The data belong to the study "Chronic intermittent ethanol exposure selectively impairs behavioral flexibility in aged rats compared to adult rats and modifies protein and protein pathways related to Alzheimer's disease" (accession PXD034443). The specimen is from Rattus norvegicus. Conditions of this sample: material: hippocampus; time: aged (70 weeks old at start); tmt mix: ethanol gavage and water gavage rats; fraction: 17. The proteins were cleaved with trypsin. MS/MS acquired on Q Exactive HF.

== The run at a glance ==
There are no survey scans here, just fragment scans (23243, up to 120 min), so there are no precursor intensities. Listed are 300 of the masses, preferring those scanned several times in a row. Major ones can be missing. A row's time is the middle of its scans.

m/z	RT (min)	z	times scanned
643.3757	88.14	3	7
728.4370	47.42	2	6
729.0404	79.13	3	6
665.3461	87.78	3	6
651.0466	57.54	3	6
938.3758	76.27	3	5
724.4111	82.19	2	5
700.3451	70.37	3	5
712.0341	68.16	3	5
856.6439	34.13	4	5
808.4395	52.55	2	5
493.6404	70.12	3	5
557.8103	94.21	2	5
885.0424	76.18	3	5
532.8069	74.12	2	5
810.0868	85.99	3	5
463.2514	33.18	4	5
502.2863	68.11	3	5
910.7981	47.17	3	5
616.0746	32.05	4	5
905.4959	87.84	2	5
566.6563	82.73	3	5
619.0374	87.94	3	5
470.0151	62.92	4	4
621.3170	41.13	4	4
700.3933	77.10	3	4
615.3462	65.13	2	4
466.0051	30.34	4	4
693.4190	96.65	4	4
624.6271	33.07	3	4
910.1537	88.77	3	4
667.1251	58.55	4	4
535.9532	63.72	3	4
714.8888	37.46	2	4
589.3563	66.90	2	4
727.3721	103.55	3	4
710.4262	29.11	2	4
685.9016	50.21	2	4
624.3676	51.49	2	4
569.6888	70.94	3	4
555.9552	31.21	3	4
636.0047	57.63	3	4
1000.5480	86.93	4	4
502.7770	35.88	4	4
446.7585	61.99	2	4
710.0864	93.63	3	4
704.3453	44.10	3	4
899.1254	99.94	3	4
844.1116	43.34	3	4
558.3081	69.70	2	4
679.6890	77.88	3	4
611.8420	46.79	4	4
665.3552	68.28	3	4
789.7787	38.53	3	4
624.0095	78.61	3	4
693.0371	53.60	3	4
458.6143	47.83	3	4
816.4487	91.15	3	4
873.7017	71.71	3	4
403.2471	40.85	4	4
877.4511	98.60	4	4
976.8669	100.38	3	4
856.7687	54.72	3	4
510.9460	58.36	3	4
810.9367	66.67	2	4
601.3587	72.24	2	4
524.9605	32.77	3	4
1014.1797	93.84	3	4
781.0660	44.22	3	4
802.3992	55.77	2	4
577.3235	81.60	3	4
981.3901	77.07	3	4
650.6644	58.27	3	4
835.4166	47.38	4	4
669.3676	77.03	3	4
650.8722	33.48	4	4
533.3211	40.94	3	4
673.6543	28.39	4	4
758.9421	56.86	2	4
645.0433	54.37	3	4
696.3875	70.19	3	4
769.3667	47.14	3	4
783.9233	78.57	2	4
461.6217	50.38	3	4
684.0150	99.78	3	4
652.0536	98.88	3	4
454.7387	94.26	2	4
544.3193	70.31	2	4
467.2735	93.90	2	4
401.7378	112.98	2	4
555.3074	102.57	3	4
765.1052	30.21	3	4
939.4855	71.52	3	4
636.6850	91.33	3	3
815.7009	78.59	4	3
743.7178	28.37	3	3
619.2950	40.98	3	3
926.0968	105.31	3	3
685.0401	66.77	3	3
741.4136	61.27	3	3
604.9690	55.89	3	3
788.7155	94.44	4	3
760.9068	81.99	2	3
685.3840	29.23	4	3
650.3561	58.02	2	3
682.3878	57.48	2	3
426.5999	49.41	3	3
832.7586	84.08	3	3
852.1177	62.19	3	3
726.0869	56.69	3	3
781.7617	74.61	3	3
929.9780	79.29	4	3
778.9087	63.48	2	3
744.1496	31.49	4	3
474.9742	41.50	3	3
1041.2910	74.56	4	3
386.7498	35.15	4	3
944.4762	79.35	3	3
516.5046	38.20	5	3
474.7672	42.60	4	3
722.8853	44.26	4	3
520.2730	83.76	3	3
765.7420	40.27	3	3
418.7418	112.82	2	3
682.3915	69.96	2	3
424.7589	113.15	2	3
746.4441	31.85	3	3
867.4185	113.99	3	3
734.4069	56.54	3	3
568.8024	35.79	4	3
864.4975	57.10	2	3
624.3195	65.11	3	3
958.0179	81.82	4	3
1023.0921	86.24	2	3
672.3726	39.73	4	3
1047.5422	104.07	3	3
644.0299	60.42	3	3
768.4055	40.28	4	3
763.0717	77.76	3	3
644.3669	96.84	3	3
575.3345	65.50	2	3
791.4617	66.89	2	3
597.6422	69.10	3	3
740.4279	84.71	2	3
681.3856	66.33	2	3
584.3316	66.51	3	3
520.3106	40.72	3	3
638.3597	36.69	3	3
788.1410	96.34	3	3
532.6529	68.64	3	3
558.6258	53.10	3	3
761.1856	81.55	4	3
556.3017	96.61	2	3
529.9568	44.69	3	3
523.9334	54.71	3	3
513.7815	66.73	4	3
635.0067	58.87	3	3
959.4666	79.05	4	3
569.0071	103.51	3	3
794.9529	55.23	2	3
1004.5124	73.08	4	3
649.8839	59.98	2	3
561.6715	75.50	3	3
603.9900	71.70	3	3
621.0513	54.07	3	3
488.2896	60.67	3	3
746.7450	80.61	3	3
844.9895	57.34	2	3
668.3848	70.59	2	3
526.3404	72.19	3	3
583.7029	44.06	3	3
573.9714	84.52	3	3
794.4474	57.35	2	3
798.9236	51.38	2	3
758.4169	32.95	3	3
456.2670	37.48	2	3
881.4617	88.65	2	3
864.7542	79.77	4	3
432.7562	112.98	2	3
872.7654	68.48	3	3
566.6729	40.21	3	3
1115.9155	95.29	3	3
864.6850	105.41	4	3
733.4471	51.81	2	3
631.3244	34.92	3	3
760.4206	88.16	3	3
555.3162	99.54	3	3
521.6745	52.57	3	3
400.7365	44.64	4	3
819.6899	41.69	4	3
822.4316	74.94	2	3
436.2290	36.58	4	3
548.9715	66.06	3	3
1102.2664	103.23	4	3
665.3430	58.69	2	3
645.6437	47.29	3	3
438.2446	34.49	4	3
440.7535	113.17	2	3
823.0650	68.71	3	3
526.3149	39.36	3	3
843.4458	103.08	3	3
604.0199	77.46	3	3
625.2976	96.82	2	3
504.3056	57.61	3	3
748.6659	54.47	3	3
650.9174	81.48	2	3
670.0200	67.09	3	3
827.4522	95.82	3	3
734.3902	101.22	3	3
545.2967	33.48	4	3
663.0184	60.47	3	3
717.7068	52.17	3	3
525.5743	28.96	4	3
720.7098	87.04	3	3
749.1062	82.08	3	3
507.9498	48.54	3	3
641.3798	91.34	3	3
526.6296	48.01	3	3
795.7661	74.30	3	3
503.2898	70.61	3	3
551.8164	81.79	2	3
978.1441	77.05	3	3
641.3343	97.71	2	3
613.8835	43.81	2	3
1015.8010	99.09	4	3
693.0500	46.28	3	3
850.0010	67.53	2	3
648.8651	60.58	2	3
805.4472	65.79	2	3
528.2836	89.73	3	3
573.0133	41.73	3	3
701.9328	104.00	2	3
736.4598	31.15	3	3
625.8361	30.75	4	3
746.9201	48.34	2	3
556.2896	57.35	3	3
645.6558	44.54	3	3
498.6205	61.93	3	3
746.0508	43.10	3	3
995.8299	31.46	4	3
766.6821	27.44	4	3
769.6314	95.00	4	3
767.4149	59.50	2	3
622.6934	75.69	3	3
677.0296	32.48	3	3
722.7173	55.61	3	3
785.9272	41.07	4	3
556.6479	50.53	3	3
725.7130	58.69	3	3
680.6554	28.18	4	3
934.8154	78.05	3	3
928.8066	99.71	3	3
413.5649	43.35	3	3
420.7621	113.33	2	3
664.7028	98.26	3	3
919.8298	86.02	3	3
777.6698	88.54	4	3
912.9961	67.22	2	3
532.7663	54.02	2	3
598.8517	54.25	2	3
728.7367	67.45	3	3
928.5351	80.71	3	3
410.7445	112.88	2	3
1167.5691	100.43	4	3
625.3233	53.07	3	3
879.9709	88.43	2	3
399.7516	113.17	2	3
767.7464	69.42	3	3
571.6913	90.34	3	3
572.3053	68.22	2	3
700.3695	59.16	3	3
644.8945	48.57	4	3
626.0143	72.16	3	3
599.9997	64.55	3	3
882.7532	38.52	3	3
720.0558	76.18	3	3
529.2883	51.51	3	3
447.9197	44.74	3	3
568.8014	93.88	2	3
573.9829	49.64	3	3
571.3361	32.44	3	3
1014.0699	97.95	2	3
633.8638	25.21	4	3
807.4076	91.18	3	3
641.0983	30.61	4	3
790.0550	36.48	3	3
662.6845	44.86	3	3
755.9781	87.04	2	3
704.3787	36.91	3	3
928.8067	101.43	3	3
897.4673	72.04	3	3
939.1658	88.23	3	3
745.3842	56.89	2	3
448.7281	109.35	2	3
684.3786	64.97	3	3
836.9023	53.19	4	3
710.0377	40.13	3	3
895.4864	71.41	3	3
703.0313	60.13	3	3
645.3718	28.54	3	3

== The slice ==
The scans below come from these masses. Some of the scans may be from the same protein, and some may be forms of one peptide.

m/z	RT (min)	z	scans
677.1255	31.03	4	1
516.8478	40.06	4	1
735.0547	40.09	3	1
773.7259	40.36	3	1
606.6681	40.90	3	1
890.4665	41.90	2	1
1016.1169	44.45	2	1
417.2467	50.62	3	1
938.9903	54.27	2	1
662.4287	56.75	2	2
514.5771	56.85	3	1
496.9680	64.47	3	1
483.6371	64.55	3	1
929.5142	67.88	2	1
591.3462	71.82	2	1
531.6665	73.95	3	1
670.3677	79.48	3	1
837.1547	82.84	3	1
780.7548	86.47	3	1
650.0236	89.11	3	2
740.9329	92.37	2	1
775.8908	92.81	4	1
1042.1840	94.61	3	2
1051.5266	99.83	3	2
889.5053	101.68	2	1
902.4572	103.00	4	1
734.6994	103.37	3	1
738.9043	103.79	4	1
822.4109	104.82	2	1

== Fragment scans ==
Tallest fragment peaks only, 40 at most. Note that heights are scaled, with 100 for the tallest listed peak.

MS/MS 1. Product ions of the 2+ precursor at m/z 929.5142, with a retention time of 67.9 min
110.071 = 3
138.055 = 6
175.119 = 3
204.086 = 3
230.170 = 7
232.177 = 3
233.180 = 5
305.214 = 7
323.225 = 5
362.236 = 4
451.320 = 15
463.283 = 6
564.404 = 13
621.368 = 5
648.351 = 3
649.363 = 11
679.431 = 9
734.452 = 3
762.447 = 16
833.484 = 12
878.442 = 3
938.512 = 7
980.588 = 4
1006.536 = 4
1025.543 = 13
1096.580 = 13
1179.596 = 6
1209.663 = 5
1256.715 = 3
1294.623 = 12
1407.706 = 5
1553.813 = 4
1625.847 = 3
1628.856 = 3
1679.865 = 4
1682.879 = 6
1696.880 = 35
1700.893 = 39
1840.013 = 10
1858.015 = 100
Assigned peaks: {"451.32": "y1 +K(+304.21)", "564.40": "y2 +L", "679.43": "y3 +D", "938.51": "y6 +GSD", "1025.54": "y7 +S", "1096.58": "y8 +A", "1209.66": "y9 +L", "362.24": "b1 +(+304.21)-G", "463.28": "b2 +T", "649.36": "b3 +W", "762.45": "b4 +L", "833.48": "b5 +A", "1179.60": "b9", "1294.62": "b10 +D", "1407.71": "b11 +L", "621.37": "a3", "734.45": "a4", "1858.02": "precursor", "305.21": "tag ion"}
Proposed sequence: (+304.21)-GTWLASGSDDLK(+304.21)
Confidence: very high, 99%
Other contenders: none close

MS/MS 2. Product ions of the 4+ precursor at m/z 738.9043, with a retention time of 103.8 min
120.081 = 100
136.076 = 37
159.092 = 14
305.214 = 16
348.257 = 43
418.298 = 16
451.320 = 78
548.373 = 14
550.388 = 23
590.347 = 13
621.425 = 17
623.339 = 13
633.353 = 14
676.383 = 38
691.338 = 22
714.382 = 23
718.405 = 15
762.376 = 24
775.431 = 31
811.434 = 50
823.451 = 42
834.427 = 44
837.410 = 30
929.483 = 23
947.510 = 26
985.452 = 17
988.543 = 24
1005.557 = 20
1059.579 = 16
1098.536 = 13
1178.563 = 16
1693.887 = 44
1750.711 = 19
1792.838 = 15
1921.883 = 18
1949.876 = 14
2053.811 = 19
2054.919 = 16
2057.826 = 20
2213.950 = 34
Assigned peaks: {"451.32": "y1 +K(+304.21)", "550.39": "y2 +V", "621.43": "y3 +A", "633.35": "b3 +(+304.21)-NVD", "834.43": "b5 +SN", "947.51": "b6 +L", "305.21": "tag ion"}
Proposed sequence: (+304.21)-NVDSNLANLIMNEIVDNGTAVK(+304.21)
Confidence: high, 90%
Other contenders: none close

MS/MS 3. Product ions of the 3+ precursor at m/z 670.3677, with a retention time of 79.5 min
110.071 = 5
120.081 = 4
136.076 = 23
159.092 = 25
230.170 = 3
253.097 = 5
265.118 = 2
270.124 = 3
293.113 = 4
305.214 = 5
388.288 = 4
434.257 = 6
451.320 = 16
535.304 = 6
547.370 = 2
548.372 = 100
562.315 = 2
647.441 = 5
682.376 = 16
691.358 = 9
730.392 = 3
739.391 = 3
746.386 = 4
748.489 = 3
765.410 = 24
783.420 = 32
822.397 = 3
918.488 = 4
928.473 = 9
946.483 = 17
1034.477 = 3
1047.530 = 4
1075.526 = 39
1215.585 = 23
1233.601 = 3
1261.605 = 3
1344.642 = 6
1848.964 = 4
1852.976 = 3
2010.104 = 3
Assigned peaks: {"451.32": "y1 +K(+304.21)", "548.37": "y2 +P", "647.44": "y3 +V", "748.49": "y4 +T", "434.26": "b1 +(+304.21)-E", "535.30": "b2 +T", "682.38": "b3 +F", "783.42": "b4 +T", "946.48": "b5 +Y", "1075.53": "b6 +E", "1261.61": "b7 +W", "765.41": "b4-18", "928.47": "b5-18", "1344.64": "b8-18", "918.49": "a5", "1047.53": "a6", "265.12": "int. TY", "293.11": "int. YE", "120.08": "Imm-F", "136.08": "Imm-Y", "159.09": "Imm-W", "305.21": "tag ion"}
Proposed sequence: (+304.21)-ETFTYEWTVPK(+304.21)
Confidence: very high, 99%
Other contenders: none close
Probable co-eluting peptide: (+304.21)-GAEEMETVIPVDIM(+15.99)R [z=3] - b3 562.32, b4 691.36, y6 746.39, b5 822.40

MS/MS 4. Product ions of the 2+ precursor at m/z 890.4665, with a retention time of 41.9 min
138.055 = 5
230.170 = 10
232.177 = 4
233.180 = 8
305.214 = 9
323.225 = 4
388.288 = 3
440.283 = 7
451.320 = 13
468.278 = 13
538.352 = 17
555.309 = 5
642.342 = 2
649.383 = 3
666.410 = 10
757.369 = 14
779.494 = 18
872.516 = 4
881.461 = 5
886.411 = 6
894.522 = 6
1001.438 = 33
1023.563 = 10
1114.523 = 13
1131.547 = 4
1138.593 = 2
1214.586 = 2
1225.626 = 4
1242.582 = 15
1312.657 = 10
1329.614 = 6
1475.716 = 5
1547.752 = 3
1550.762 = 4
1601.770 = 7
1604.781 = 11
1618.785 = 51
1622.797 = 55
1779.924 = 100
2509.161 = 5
Assigned peaks: {"451.32": "y1 +K(+304.21)", "538.35": "y2 +S", "666.41": "y3 +Q", "779.49": "y4 +L", "894.52": "y5 +D", "1023.56": "y6 +E", "1138.59": "y7 +D", "1225.63": "y8 +S", "1312.66": "y9 +S", "468.28": "b1 +(+304.21)-Y", "555.31": "b2 +S", "642.34": "b3 +S", "757.37": "b4 +D", "886.41": "b5 +E", "1001.44": "b6 +D", "1114.52": "b7 +L", "1242.58": "b8 +Q", "1329.61": "b9 +S", "649.38": "y3-17", "440.28": "a1", "1214.59": "a8", "881.46": "precursor-18^2", "1779.92": "precursor", "305.21": "tag ion"}
Proposed sequence: (+304.21)-YSSDEDLQSK(+304.21)
Confidence: very high, 99%
Other contenders: none close

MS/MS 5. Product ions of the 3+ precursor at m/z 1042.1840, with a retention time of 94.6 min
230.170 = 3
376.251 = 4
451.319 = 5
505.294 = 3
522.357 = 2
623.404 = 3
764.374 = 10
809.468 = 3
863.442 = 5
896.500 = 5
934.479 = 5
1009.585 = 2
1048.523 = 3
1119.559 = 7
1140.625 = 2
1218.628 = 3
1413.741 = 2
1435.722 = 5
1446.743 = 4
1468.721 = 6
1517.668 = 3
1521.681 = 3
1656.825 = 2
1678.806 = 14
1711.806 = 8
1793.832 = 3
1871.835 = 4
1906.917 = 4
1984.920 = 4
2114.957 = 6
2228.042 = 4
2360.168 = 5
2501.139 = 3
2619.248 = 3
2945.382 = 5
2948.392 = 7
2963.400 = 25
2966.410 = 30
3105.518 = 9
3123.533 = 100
Assigned peaks: {"451.32": "y1 +K(+304.21)", "522.36": "y2 +A", "623.40": "y3 +T", "809.47": "y5 +GE", "896.50": "y6 +S", "1009.59": "y7 +L", "1140.63": "y8 +M", "1413.74": "y10 +C(+57.02)I", "1678.81": "y13 +GAD(+21.98)", "1793.83": "y14 +D", "1906.92": "y15 +L", "376.25": "b1 +(+304.21)-A", "505.29": "b2 +E", "764.37": "b5 +GSD", "863.44": "b6 +V", "934.48": "b7 +A", "1048.52": "b8 +N", "1119.56": "b9 +A", "1218.63": "b10 +V", "1446.74": "b12 +LD", "1711.81": "b15 +GAD(+21.98)", "1871.84": "b16 +C(+57.02)", "1984.92": "b17 +I"}
Proposed sequence: (+304.21)-AEGSDVANAVLDGADC(+57.02)IMLSGETAK(+304.21), carrying a sodium ion in place of a proton (+21.982 Da) at an undetermined site
Confidence: high, 90%
Other contenders: none close

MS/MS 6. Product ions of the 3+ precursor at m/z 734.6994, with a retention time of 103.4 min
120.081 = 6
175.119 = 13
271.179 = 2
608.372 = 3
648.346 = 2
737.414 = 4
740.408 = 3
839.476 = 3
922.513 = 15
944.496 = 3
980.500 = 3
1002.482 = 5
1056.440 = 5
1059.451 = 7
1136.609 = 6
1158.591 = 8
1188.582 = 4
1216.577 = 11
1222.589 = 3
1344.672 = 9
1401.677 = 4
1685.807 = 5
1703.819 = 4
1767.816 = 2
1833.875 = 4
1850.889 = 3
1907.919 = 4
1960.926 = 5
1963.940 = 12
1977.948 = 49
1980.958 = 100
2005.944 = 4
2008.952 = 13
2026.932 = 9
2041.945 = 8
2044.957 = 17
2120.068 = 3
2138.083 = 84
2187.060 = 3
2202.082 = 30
Assigned peaks: {"175.12": "y1 +R", "740.41": "y6", "839.48": "y7 +V", "608.37": "b3 +(+304.21)-FGV", "737.41": "b4 +E", "1002.48": "b6 +QD(+21.98)", "1216.58": "b8 +VD", "1767.82": "b13", "271.18": "y2-17", "922.51": "y8-64", "1136.61": "y10-64", "1401.68": "y12-64", "1703.82": "b13-64", "1850.89": "b14-64", "1188.58": "a8", "2202.08": "precursor", "120.08": "Imm-F"}
Proposed sequence: (+304.21)-FGVEQDVDM(+15.99)VFASFIR with a sodium ion in place of a proton (+21.982 Da); the site is not settled
Confidence: low, 40%
Other contenders: none close

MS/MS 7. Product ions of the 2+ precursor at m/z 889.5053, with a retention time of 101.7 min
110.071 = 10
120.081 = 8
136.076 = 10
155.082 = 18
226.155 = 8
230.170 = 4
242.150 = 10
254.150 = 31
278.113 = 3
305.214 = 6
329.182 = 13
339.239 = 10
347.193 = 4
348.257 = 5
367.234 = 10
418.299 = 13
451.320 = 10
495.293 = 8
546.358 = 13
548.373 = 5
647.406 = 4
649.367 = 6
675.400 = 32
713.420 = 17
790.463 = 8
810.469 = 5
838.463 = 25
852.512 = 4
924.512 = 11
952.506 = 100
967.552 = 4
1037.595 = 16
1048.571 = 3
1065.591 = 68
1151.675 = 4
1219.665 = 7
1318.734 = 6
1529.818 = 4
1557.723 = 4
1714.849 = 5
Assigned peaks: {"347.19": "y3 +QSL", "713.42": "y7", "418.30": "b1 +(+304.21)-L", "546.36": "b2 +Q", "675.40": "b3 +E", "838.46": "b4 +Y", "952.51": "b5 +N", "1065.59": "b6 +I", "1219.67": "b8 +PG", "1318.73": "b9 +V", "329.18": "y3-18", "1048.57": "b6-17", "647.41": "a3", "810.47": "a4", "924.51": "a5", "1037.60": "a6", "155.08": "int. PG", "242.15": "int. IQ", "254.15": "int. PGV", "278.11": "int. YN", "367.23": "int. IPGV", "495.29": "int. PGVIQ", "136.08": "Imm-Y", "305.21": "tag ion"}
Proposed sequence: (+304.21)-LQEYNIPGVIQSL
Confidence: very high, 99%
Other contenders: none close

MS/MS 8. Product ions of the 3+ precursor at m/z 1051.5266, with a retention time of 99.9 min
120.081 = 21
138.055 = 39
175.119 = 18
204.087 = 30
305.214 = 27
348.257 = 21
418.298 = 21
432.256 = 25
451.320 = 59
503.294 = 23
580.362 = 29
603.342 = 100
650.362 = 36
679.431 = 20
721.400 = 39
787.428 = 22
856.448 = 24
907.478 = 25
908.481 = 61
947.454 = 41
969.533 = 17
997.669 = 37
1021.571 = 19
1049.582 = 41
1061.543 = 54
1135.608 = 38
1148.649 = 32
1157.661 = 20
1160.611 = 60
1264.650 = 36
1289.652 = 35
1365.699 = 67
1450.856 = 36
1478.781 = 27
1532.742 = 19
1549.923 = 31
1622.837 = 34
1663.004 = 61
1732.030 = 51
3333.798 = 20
Assigned peaks: {"175.12": "y1 +R", "432.26": "y4 +GLS", "503.29": "y5 +A", "650.36": "y6 +F", "721.40": "y7 +A", "907.48": "y8 +W", "603.34": "b4", "787.43": "b6 +PS", "947.45": "b7 +C(+57.02)", "120.08": "Imm-F", "305.21": "tag ion"}
Proposed sequence: (+304.21)-GPGSPSC(+57.02)LVENEGSLTENIWAFAGLSR
Confidence: high, 90%
Other contenders: none close

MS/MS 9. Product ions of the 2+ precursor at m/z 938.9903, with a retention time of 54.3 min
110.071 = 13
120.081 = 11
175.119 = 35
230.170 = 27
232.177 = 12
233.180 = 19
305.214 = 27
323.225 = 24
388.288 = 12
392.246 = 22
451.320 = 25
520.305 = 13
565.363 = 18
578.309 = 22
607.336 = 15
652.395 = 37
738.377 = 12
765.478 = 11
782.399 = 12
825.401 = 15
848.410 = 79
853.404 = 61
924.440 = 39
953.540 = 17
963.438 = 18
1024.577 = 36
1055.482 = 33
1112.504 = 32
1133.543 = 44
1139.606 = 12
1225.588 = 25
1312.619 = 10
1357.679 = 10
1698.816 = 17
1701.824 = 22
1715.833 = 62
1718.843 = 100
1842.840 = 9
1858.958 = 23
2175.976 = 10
Assigned peaks: {"451.32": "y1 +K(+304.21)", "565.36": "y2 +N", "652.40": "y3 +S", "765.48": "y4 +L", "953.54": "y6 +MG", "1024.58": "y7 +A", "1139.61": "y8 +D", "1357.68": "y10 +SM", "392.25": "b1 +(+304.21)-S", "520.31": "b2 +Q", "607.34": "b3 +S", "738.38": "b4 +M", "853.40": "b5 +D", "924.44": "b6 +A", "1055.48": "b7 +M", "1112.50": "b8 +G", "1225.59": "b9 +L", "1312.62": "b10 +S", "305.21": "tag ion"}
Proposed sequence: (+304.21)-SQSMDAMGLSNK(+304.21)
Confidence: very high, 99%
Other contenders: none close

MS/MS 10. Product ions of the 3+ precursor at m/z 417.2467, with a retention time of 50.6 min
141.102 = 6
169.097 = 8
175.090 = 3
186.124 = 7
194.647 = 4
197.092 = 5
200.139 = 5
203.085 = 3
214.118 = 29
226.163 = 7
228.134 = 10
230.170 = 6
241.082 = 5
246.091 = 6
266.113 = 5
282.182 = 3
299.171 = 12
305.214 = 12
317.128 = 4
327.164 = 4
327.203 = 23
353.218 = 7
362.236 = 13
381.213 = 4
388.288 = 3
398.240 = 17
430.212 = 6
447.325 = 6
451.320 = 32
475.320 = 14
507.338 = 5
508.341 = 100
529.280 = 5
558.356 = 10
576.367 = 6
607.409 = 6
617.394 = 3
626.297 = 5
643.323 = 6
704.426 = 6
Assigned peaks: {"451.32": "y1 +K(+304.21)", "226.16": "y1^2", "508.34": "y2 +G", "607.41": "y3 +V", "214.12": "b2 +VN", "327.20": "b3 +L", "398.24": "b4 +A", "529.28": "b5 +M", "643.32": "b6 +N", "704.43": "y4-17", "197.09": "b2-17", "381.21": "b4-17", "626.30": "b6-17", "186.12": "a2", "175.09": "int. AM-28", "200.14": "int. NL-28", "203.09": "int. AM", "228.13": "int. NL", "246.09": "int. MN", "299.17": "int. NLA", "317.13": "int. AMN", "430.21": "int. NLAM", "305.21": "tag ion"}
Proposed sequence: VNLAMNVGK(+304.21)
Confidence: very high, 99%
Other contenders: none close

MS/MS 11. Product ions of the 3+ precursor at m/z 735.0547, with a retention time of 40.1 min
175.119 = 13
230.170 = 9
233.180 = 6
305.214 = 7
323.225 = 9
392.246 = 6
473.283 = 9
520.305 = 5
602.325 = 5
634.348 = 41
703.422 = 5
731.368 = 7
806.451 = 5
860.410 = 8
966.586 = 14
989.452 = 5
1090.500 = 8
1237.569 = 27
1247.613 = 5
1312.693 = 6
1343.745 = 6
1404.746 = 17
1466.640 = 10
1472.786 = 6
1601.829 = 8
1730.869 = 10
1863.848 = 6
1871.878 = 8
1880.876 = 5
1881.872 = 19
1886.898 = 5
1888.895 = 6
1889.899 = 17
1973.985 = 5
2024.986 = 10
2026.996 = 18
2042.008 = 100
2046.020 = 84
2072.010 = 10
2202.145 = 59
Assigned peaks: {"175.12": "y1 +R", "473.28": "y4 +AQV", "602.33": "y5 +E", "731.37": "y6 +E", "860.41": "y7 +E", "989.45": "y8 +E", "1090.50": "y9 +T", "1237.57": "y10 +F", "1466.64": "y12 +ND", "966.59": "b3 +(+304.21)-K(+304.21)ND", "1343.75": "b6 +FTE", "1472.79": "b7 +E", "1601.83": "b8 +E", "1730.87": "b9 +E", "305.21": "tag ion"}
Proposed sequence: (+304.21)-K(+304.21)NDFTEEEEAQVR
Confidence: very high, 99%
Other contenders: none close

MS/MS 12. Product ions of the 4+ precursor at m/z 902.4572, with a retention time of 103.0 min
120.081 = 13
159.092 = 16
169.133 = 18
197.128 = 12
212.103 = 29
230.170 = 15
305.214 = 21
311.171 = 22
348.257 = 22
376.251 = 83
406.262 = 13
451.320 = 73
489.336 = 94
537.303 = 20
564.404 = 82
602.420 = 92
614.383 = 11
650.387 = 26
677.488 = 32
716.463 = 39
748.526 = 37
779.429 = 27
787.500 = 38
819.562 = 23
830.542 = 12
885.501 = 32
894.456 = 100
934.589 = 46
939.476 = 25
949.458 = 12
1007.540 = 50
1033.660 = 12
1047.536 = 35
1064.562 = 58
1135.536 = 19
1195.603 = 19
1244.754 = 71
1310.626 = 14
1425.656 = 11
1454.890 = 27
Assigned peaks: {"451.32": "y1 +K(+304.21)", "564.40": "y2 +L", "677.49": "y3 +I", "748.53": "y4 +A", "819.56": "y5 +A", "934.59": "y6 +N(+0.98)", "1033.66": "y7 +V", "1244.75": "y9 +PN", "1454.89": "y11 +PL", "406.26": "b1 +(+304.21)-T", "537.30": "b2 +M", "650.39": "b3 +L", "779.43": "b4 +E", "894.46": "b5 +D", "1007.54": "b6 +L", "1064.56": "b7 +G", "1195.60": "b8 +M", "1310.63": "b9 +D", "1425.66": "b10 +D", "169.13": "int. PV-28", "197.13": "int. PV", "212.10": "int. PN", "311.17": "int. PNV", "305.21": "tag ion"}
Proposed sequence: (+304.21)-TMLEDLGMDDEGDDDPVPLPNVN(+0.98)AAILK(+304.21)
Confidence: very high, 99%
Other contenders: none close

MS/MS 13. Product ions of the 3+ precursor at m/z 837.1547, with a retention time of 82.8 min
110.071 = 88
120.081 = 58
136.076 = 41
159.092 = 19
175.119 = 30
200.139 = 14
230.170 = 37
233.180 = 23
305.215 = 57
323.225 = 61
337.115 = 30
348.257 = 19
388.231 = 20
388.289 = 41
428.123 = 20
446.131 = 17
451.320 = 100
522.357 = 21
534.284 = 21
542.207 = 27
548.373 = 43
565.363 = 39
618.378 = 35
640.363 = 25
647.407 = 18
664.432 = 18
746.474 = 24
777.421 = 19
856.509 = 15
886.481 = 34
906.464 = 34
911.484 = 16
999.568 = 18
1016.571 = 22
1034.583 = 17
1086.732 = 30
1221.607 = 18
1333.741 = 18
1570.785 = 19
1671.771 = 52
Assigned peaks: no ion series assigned
Proposed sequence: not identified

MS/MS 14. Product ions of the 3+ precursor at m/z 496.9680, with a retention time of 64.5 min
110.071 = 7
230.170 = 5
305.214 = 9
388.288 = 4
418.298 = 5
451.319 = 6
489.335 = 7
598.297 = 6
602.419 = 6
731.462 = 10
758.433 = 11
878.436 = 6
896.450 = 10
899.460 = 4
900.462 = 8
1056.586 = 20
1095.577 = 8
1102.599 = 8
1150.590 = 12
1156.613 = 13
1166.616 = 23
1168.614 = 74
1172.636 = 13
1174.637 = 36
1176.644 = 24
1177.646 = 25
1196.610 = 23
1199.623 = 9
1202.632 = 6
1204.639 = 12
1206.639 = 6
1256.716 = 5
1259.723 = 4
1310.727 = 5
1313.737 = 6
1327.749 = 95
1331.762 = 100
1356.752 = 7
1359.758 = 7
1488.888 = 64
Assigned peaks: no ion series assigned
Proposed sequence: no peptide assigned

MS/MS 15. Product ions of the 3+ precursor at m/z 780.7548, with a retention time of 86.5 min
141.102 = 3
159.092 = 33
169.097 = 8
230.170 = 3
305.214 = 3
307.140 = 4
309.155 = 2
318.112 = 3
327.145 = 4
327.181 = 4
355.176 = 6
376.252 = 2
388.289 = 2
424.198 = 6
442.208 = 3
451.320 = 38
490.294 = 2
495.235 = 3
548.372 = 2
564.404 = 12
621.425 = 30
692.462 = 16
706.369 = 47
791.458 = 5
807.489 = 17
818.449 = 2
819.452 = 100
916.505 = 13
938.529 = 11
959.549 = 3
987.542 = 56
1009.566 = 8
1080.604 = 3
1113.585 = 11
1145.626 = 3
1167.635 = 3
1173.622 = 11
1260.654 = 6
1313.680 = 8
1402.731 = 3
Assigned peaks: {"451.32": "y1 +K(+304.21)", "564.40": "y2 +L", "621.43": "y3 +G", "692.46": "y4 +A", "807.49": "y5 +D", "938.53": "y6 +M", "1009.57": "y7 +A", "1080.60": "y8 +A", "1167.64": "y9 +S", "376.25": "b1 +(+304.21)-A", "490.29": "b2 +N", "706.37": "b4 +TD", "819.45": "b5 +L", "916.51": "b6 +P", "987.54": "b7 +A", "1173.62": "b8 +W", "1260.65": "b9 +S", "1402.73": "b11 +AA", "1313.68": "b10-18", "791.46": "a5", "959.55": "a7", "1145.63": "a8", "141.10": "int. PA-28", "169.10": "int. PA", "318.11": "int. AMD", "355.18": "int. PAW", "442.21": "int. PAWS", "159.09": "Imm-W", "305.21": "tag ion"}
Proposed sequence: (+304.21)-ANTDLPAWSAAMDAGLK(+304.21)
Confidence: very high, 99%
Other contenders: none close

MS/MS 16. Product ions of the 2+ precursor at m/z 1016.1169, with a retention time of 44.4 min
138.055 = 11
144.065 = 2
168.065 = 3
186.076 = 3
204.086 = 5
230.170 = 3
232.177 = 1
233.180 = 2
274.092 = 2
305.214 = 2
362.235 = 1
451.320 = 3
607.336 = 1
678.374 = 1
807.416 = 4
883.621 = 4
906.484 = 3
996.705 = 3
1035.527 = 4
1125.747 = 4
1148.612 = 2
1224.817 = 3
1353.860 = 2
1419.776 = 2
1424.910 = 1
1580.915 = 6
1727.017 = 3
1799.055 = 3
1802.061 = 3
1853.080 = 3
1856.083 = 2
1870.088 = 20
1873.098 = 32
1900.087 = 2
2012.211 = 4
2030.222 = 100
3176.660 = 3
Assigned peaks: {"451.32": "y1 +K(+304.21)", "883.62": "y2 +K(+304.21)", "996.71": "y3 +L", "1125.75": "y4 +E", "1224.82": "y5 +V", "1353.86": "y6 +E", "362.24": "b1 +(+304.21)-G", "607.34": "b4 +SGT", "678.37": "b5 +A", "807.42": "b6 +E", "906.48": "b7 +V", "1035.53": "b8 +E", "1148.61": "b9 +L", "1580.92": "b10 +K(+304.21)", "305.21": "tag ion"}
Proposed sequence: (+304.21)-GSGTAEVELK(+304.21)K(+304.21)
Confidence: very high, 99%
Other contenders: none close

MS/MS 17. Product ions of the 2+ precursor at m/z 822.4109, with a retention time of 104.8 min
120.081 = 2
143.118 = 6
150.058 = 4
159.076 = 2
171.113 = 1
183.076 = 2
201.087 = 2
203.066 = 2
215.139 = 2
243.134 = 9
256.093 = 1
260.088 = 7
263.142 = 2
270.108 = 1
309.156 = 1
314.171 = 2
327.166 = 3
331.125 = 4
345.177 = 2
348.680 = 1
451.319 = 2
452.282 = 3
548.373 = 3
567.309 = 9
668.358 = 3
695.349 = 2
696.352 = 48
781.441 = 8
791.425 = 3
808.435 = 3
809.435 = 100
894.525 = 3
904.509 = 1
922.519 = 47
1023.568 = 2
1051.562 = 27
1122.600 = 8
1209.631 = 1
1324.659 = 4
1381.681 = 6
Assigned peaks: {"150.06": "y1 +M", "263.14": "y2 +I", "452.28": "b1 +(+304.21)-F", "567.31": "b2 +D", "696.35": "b3 +E", "809.44": "b4 +I", "922.52": "b5 +L", "1051.56": "b6 +E", "1122.60": "b7 +A", "1209.63": "b8 +S", "1324.66": "b9 +D", "1381.68": "b10 +G", "791.43": "b4-18", "904.51": "b5-18", "668.36": "a3", "781.44": "a4", "894.53": "a5", "1023.57": "a6", "143.12": "int. GI-28", "159.08": "int. AS", "171.11": "int. GI", "183.08": "int. EA-18", "201.09": "int. EA", "203.07": "int. SD", "215.14": "int. EI-28", "243.13": "int. EI", "260.09": "int. SDG", "314.17": "int. LEA", "331.13": "int. ASDG", "120.08": "Imm-F"}
Proposed sequence: (+304.21)-FDEILEASDGIM
Confidence: very high, 99%
Other contenders: none close

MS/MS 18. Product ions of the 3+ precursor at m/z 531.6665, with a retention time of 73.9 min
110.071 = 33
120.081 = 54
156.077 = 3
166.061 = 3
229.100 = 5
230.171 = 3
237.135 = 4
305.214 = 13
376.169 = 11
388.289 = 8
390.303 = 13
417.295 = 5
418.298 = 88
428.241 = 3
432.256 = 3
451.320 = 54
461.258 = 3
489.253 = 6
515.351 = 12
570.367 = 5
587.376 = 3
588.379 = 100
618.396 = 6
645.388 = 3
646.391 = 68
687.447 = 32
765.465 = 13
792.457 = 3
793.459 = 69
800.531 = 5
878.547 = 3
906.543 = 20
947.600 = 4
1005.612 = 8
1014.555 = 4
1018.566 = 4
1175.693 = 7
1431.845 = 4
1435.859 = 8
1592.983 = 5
Assigned peaks: {"451.32": "y1 +K(+304.21)", "588.38": "y2 +H", "687.45": "y3 +V", "800.53": "y4 +I", "947.60": "y5 +F", "1175.69": "y7 +PM", "418.30": "b1 +(+304.21)-I", "515.35": "b2 +P", "646.39": "b3 +M", "793.46": "b4 +F", "906.54": "b5 +I", "1005.61": "b6 +V", "570.37": "y2-18", "390.30": "a1", "618.40": "a3", "765.47": "a4", "878.55": "a5", "1592.98": "precursor", "229.10": "int. PM", "237.14": "int. VH", "376.17": "int. PMF", "489.25": "int. PMFI", "110.07": "Imm-H", "120.08": "Imm-F", "305.21": "tag ion"}
Proposed sequence: (+304.21)-IPMFIVHK(+304.21)
Confidence: very high, 99%
Other contenders: none close

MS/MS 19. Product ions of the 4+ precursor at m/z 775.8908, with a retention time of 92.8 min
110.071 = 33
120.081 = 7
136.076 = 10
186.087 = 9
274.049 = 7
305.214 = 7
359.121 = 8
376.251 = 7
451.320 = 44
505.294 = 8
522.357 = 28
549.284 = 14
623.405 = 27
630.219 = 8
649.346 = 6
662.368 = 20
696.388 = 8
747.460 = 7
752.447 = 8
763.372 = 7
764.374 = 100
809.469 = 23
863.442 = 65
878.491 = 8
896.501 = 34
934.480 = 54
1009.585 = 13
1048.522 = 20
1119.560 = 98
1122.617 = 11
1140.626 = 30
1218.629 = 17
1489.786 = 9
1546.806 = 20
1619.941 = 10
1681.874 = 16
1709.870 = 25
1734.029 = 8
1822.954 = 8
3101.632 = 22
Assigned peaks: no ion series assigned
Proposed sequence: no reliable match

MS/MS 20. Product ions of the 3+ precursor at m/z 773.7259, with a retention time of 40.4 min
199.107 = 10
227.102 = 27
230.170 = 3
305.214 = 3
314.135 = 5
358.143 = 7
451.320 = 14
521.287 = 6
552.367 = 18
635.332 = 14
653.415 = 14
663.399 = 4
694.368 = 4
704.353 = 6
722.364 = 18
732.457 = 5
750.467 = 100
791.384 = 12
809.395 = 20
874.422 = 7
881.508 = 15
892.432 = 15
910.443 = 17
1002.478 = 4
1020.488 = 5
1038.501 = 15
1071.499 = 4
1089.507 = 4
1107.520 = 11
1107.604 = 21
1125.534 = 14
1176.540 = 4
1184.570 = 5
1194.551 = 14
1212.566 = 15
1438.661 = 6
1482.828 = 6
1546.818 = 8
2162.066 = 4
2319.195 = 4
Assigned peaks: {"451.32": "y1 +K(+304.21)", "552.37": "y2 +T", "653.42": "y3 +T", "750.47": "y4 +P", "881.51": "y5 +M", "1107.60": "y7 +PE", "521.29": "b2 +(+304.21)-SE", "635.33": "b3 +N", "722.36": "b4 +S", "809.40": "b5 +S", "910.44": "b6 +T", "1038.50": "b7 +Q", "1125.53": "b8 +S", "1212.57": "b9 +S", "1438.66": "b11 +PE", "732.46": "y4-18", "704.35": "b4-18", "791.38": "b5-18", "892.43": "b6-18", "1020.49": "b7-18", "1107.52": "b8-18", "1194.55": "b9-18", "694.37": "a4", "1184.57": "a9", "199.11": "int. PT", "227.10": "int. PE", "314.14": "int. SPE", "358.14": "int. PEM", "305.21": "tag ion"}
Proposed sequence: (+304.21)-SENSSTQSSPEMPTTK(+304.21)
Confidence: very high, 99%
Other contenders: none close

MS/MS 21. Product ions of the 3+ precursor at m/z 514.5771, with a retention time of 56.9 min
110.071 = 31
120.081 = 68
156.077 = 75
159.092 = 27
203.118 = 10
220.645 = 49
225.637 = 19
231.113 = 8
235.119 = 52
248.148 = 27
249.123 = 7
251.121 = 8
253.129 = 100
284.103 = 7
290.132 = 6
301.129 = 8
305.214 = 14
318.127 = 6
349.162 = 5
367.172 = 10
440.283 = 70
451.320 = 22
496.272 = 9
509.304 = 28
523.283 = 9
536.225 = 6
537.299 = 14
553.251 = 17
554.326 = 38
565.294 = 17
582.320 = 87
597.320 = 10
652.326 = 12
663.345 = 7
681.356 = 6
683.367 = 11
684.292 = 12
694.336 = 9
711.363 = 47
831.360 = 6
Assigned peaks: no ion series assigned
Proposed sequence: unknown

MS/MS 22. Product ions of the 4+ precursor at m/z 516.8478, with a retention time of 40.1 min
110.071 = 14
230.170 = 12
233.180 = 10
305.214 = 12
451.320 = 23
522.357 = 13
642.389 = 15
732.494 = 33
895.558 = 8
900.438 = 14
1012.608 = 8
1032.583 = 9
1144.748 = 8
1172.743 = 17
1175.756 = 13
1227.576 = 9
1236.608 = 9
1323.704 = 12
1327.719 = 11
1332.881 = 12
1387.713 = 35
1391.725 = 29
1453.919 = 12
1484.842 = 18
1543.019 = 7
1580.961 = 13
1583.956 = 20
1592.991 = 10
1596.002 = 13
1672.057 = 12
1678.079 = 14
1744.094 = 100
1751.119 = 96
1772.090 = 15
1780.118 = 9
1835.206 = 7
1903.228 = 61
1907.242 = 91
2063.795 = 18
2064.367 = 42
Assigned peaks: {"451.32": "y1 +K(+304.21)", "522.36": "y2 +A", "732.49": "y4 +PL", "895.56": "y5 +Y", "1332.88": "b3 +(+304.21)-K(+304.21)K(+304.21)Y", "1543.02": "b5 +PL", "2064.37": "precursor", "305.21": "tag ion"}
Proposed sequence: (+304.21)-K(+304.21)K(+304.21)YPLAK(+304.21)
Confidence: high, 90%
Other contenders: none close

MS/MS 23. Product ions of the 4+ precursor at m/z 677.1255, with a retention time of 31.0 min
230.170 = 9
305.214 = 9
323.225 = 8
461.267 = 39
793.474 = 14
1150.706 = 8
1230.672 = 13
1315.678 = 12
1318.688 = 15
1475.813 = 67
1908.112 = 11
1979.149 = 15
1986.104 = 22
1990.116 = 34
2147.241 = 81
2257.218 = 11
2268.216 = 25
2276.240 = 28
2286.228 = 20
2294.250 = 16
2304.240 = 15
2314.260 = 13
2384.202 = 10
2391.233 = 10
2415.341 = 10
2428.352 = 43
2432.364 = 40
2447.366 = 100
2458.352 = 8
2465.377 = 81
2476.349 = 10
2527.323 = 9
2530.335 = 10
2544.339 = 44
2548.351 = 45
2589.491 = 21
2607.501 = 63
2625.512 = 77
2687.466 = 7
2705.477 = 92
Assigned peaks: {"793.47": "y5", "1475.81": "y12", "1908.11": "y13 +K(+304.21)", "1979.15": "y14 +A", "2147.24": "y16 +PA", "1230.67": "b6", "461.27": "b2-98", "2705.48": "precursor", "305.21": "tag ion"}
Proposed sequence: (+304.21)-SS(+79.97)PAAK(+304.21)PGSTPSRPSSAK(+304.21)
Confidence: moderate, 70%
Other contenders: (+304.21)-S(+79.97)SPAAK(+304.21)PGSTPSRPSSAK(+304.21) (very low, 10%)
The fragments leave the site open.

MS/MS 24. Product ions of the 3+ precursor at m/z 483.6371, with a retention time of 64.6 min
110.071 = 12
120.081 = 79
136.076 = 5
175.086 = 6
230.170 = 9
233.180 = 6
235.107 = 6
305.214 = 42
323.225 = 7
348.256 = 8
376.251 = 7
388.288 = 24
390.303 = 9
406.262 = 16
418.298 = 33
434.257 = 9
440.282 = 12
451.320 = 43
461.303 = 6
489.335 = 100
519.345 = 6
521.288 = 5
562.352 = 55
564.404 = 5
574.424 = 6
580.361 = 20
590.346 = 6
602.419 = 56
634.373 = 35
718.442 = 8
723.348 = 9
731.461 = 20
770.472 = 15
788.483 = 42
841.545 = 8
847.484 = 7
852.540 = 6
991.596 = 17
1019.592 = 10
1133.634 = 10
Assigned peaks: {"451.32": "y1 +K(+304.21)", "562.35": "y2 +E(-18.01)", "718.44": "y4 +GV", "847.48": "y5 +E", "418.30": "b1 +(+304.21)-L", "489.34": "b2 +A", "602.42": "b3 +L", "731.46": "b4 +E", "788.48": "b5 +G", "770.47": "b5-18", "390.30": "a1", "574.42": "a3", "305.21": "tag ion"}
Proposed sequence: (+304.21)-LALEGVE(-18.01)K(+304.21)
Confidence: moderate, 70%
Other contenders: none close

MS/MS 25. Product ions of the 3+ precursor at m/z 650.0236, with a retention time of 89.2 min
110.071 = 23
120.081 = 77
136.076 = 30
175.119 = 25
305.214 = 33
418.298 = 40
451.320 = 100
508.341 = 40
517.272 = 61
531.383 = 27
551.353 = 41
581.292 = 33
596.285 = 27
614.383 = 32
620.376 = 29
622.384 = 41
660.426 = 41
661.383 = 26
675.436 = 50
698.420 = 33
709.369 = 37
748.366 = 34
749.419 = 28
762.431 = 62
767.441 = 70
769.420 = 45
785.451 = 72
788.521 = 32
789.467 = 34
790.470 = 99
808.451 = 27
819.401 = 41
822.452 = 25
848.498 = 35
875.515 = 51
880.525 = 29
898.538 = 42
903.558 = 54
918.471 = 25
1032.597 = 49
Assigned peaks: {"175.12": "y1 +R", "517.27": "y5", "418.30": "b1 +(+304.21)-L", "531.38": "b2 +L", "660.43": "b3 +E", "789.47": "b4 +E", "305.21": "tag ion"}
Proposed sequence: (+304.21)-LLEELEVATEPTGSR
Confidence: high, 90%
Other contenders: none close

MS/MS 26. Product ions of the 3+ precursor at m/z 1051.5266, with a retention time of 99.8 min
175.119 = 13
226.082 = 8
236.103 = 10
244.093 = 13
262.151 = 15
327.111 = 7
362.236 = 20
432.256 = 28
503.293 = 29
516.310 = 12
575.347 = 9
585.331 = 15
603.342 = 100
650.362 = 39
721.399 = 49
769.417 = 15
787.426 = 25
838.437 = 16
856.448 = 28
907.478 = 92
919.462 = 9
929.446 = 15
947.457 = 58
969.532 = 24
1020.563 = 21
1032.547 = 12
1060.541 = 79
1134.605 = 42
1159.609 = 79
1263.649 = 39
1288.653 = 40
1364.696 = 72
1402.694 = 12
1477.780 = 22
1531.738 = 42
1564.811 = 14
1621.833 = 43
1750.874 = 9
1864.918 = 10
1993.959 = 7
Same precursor as scan 8 and at about the same time. The peaks in common include scan 8's b6, b7, y1, y4, y5, y6, y7 and y8.
Assigned peaks: {"175.12": "y1 +R", "262.15": "y2 +S", "432.26": "y4 +GL", "503.29": "y5 +A", "650.36": "y6 +F", "721.40": "y7 +A", "907.48": "y8 +W", "1020.56": "y9 +I", "1134.61": "y10 +N", "1263.65": "y11 +E", "1364.70": "y12 +T", "1477.78": "y13 +L", "1564.81": "y14 +S", "1621.83": "y15 +G", "1750.87": "y16 +E", "1864.92": "y17 +N", "1993.96": "y18 +E", "362.24": "b1 +(+304.21)-G", "516.31": "b3 +PG", "603.34": "b4 +S", "787.43": "b6 +PS", "947.46": "b7 +C(+57.02)", "1060.54": "b8 +L", "1159.61": "b9 +V", "1288.65": "b10 +E", "1402.69": "b11 +N", "1531.74": "b12 +E", "585.33": "b4-18", "769.42": "b6-18", "929.45": "b7-18", "575.35": "a4", "919.46": "a7", "1032.55": "a8", "226.08": "int. EN-18", "244.09": "int. EN"}
Proposed sequence: (+304.21)-GPGSPSC(+57.02)LVENEGSLTENIWAFAGLSR
Confidence: very high, 99%
Other contenders: none close

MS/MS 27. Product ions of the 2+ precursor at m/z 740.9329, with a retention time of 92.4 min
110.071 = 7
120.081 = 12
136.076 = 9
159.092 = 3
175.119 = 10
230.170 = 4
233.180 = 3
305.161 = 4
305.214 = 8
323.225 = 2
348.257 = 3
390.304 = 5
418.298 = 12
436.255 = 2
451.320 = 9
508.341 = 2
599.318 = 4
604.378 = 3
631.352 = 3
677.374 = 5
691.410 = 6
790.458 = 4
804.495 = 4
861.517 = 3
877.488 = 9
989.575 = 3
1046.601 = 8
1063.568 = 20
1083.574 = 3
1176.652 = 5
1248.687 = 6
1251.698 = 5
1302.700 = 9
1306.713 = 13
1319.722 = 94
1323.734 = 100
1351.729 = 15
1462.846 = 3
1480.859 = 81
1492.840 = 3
Assigned peaks: {"175.12": "y1 +R", "677.37": "y6", "790.46": "y7 +L", "877.49": "y8 +S", "1063.57": "y9 +W", "418.30": "b1 +(+304.21)-L", "604.38": "b2 +W", "691.41": "b3 +S", "804.50": "b4 +L", "861.52": "b5 +G", "989.58": "b6 +Q", "1046.60": "b7 +G", "305.16": "y2-17", "390.30": "a1", "1480.86": "precursor", "120.08": "Imm-F", "159.09": "Imm-W", "305.21": "tag ion"}
Proposed sequence: (+304.21)-LWSLGQGIFR
Confidence: very high, 99%
Other contenders: none close

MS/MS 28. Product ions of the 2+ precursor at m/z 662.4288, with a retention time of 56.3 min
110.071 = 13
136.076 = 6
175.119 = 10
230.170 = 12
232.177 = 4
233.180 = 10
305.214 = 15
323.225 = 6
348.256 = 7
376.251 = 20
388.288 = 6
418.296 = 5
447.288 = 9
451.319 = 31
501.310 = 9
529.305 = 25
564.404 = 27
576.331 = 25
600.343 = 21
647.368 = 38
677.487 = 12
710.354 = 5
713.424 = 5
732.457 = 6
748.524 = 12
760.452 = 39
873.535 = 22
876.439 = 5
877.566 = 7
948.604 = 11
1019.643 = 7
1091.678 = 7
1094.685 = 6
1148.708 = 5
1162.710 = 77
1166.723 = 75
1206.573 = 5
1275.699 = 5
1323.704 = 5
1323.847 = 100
Assigned peaks: {"451.32": "y1 +K(+304.21)", "564.40": "y2 +L", "677.49": "y3 +I", "748.52": "y4 +A", "877.57": "y5 +E", "948.60": "y6 +A", "376.25": "b1 +(+304.21)-A", "447.29": "b2 +A", "576.33": "b3 +E", "647.37": "b4 +A", "760.45": "b5 +I", "873.54": "b6 +L", "348.26": "a1", "732.46": "a5", "1323.85": "precursor", "305.21": "tag ion"}
Proposed sequence: (+304.21)-AAEAILK(+304.21)
Confidence: low, 50%
Other contenders: (+304.21)-AAEALLK(+304.21) (low, 50%)
Mass alone cannot separate the I and L versions.

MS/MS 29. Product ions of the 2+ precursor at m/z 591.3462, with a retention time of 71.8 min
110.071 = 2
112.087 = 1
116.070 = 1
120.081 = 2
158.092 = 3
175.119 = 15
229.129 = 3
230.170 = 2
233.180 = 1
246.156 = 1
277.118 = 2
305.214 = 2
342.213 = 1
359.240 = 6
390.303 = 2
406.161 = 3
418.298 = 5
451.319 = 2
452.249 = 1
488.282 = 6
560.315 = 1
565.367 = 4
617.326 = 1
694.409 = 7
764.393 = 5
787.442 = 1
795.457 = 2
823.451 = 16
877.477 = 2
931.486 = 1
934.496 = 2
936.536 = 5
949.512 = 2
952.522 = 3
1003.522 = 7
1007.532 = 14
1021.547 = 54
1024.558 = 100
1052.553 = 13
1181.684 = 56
Assigned peaks: {"175.12": "y1 +R", "246.16": "y2 +A", "359.24": "y3 +L", "488.28": "y4 +E", "617.33": "y5 +E", "764.39": "y6 +F", "418.30": "b1 +(+304.21)-L", "565.37": "b2 +F", "694.41": "b3 +E", "823.45": "b4 +E", "936.54": "b5 +L", "158.09": "y1-17", "229.13": "y2-17", "342.21": "y3-17", "390.30": "a1", "795.46": "a4", "1181.68": "precursor", "406.16": "int. FEE", "112.09": "Imm-R-17", "120.08": "Imm-F", "305.21": "tag ion"}
Proposed sequence: (+304.21)-LFEELAR
Confidence: very high, 99%
Other contenders: none close

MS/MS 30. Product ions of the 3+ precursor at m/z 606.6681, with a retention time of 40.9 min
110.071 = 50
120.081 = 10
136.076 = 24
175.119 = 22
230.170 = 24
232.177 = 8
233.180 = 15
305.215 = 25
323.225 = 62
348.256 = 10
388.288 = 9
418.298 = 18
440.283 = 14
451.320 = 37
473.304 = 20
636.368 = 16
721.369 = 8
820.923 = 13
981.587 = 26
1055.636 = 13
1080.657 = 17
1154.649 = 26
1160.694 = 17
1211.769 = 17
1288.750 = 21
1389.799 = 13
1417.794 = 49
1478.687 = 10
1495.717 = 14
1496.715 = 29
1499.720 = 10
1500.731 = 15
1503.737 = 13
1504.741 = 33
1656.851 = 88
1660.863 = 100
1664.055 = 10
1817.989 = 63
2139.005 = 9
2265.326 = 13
Assigned peaks: no ion series assigned
Proposed sequence: not identified

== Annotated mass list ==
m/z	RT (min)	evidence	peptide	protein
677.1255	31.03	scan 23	(+304.21)-SS(+79.97)PAAK(+304.21)PGSTPSRPSSAK(+304.21) (uncertain)	Mapre2, if the peptide is right
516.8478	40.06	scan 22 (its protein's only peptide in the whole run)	(+304.21)-K(+304.21)K(+304.21)YPLAK(+304.21)	Slc35b1 (rests on one peptide)
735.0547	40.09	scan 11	(+304.21)-K(+304.21)NDFTEEEEAQVR	Skp1
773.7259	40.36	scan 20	(+304.21)-SENSSTQSSPEMPTTK(+304.21)	Rap1gap
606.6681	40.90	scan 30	unlabelled	-
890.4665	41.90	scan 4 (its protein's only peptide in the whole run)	(+304.21)-YSSDEDLQSK(+304.21)	Aif1 (rests on one peptide)
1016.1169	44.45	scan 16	(+304.21)-GSGTAEVELK(+304.21)K(+304.21)	Pkm
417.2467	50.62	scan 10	VNLAMNVGK(+304.21)	Pkm
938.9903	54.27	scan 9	(+304.21)-SQSMDAMGLSNK(+304.21)	Rap1gap
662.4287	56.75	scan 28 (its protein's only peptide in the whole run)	(+304.21)-AAEAILK(+304.21) (I or L uncertain)	Ankfy1 (rests on one peptide)
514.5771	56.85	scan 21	unlabelled	-
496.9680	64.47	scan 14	unlabelled	-
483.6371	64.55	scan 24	(+304.21)-LALEGVE(-18.01)K(+304.21) (uncertain)	Mapre2, if the peptide is right
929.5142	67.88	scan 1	(+304.21)-GTWLASGSDDLK(+304.21)	Dcaf8
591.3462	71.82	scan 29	(+304.21)-LFEELAR	Pkm
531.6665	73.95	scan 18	(+304.21)-IPMFIVHK(+304.21)	Prep
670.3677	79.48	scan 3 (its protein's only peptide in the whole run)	(+304.21)-ETFTYEWTVPK(+304.21)	Cp (rests on one peptide)
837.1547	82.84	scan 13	unlabelled	-
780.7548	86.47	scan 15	(+304.21)-ANTDLPAWSAAMDAGLK(+304.21)	Tkfc
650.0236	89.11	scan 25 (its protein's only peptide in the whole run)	(+304.21)-LLEELEVATEPTGSR	Igbp1 (rests on one peptide)
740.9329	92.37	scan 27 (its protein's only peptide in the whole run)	(+304.21)-LWSLGQGIFR	Rtn4rl1 (rests on one peptide)
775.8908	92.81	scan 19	unlabelled	-
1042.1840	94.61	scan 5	(+304.21)-AEGSDVANAVLDGADC(+57.02)IMLSGETAK(+304.21) and a sodium ion in place of a proton (+21.982 Da), position not fixed by the fragments	Pkm
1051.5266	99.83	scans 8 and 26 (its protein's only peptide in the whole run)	(+304.21)-GPGSPSC(+57.02)LVENEGSLTENIWAFAGLSR	Sh2d5 (rests on one peptide)
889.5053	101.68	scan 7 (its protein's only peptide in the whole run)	(+304.21)-LQEYNIPGVIQSL	Cds2 (rests on one peptide)
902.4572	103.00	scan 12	(+304.21)-TMLEDLGMDDEGDDDPVPLPNVN(+0.98)AAILK(+304.21)	Skp1
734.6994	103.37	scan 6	(+304.21)-FGVEQDVDM(+15.99)VFASFIR, carrying a sodium ion in place of a proton (+21.982 Da) at an undetermined site (only a guess)	Pkm, if the peptide is right
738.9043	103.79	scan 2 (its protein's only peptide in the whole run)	(+304.21)-NVDSNLANLIMNEIVDNGTAVK(+304.21)	Spast (rests on one peptide)
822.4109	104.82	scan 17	(+304.21)-FDEILEASDGIM	Pkm

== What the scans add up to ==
- Scans 5, 10, 16, 17 and 29: 5 peptides of Pyruvate kinase PKM (Pkm, P11980). These scans cover residues 126-136, 280-291, 343-367, 394-400 and 490-498 of its 531 residues. Scan 6 may belong here too.
- Scans 9 and 20: 2 peptides of Rap1 GTPase-activating protein (Rap1gap, A0A8I5ZN32). These scans cover residues 503-514 and 624-639 of its 753 residues.
- Scans 11 and 12: 2 peptides of S-phase kinase-associated protein 1 (Skp1, Q6PEC4). These scans cover residues 29-56 and 142-154 of its 163 residues.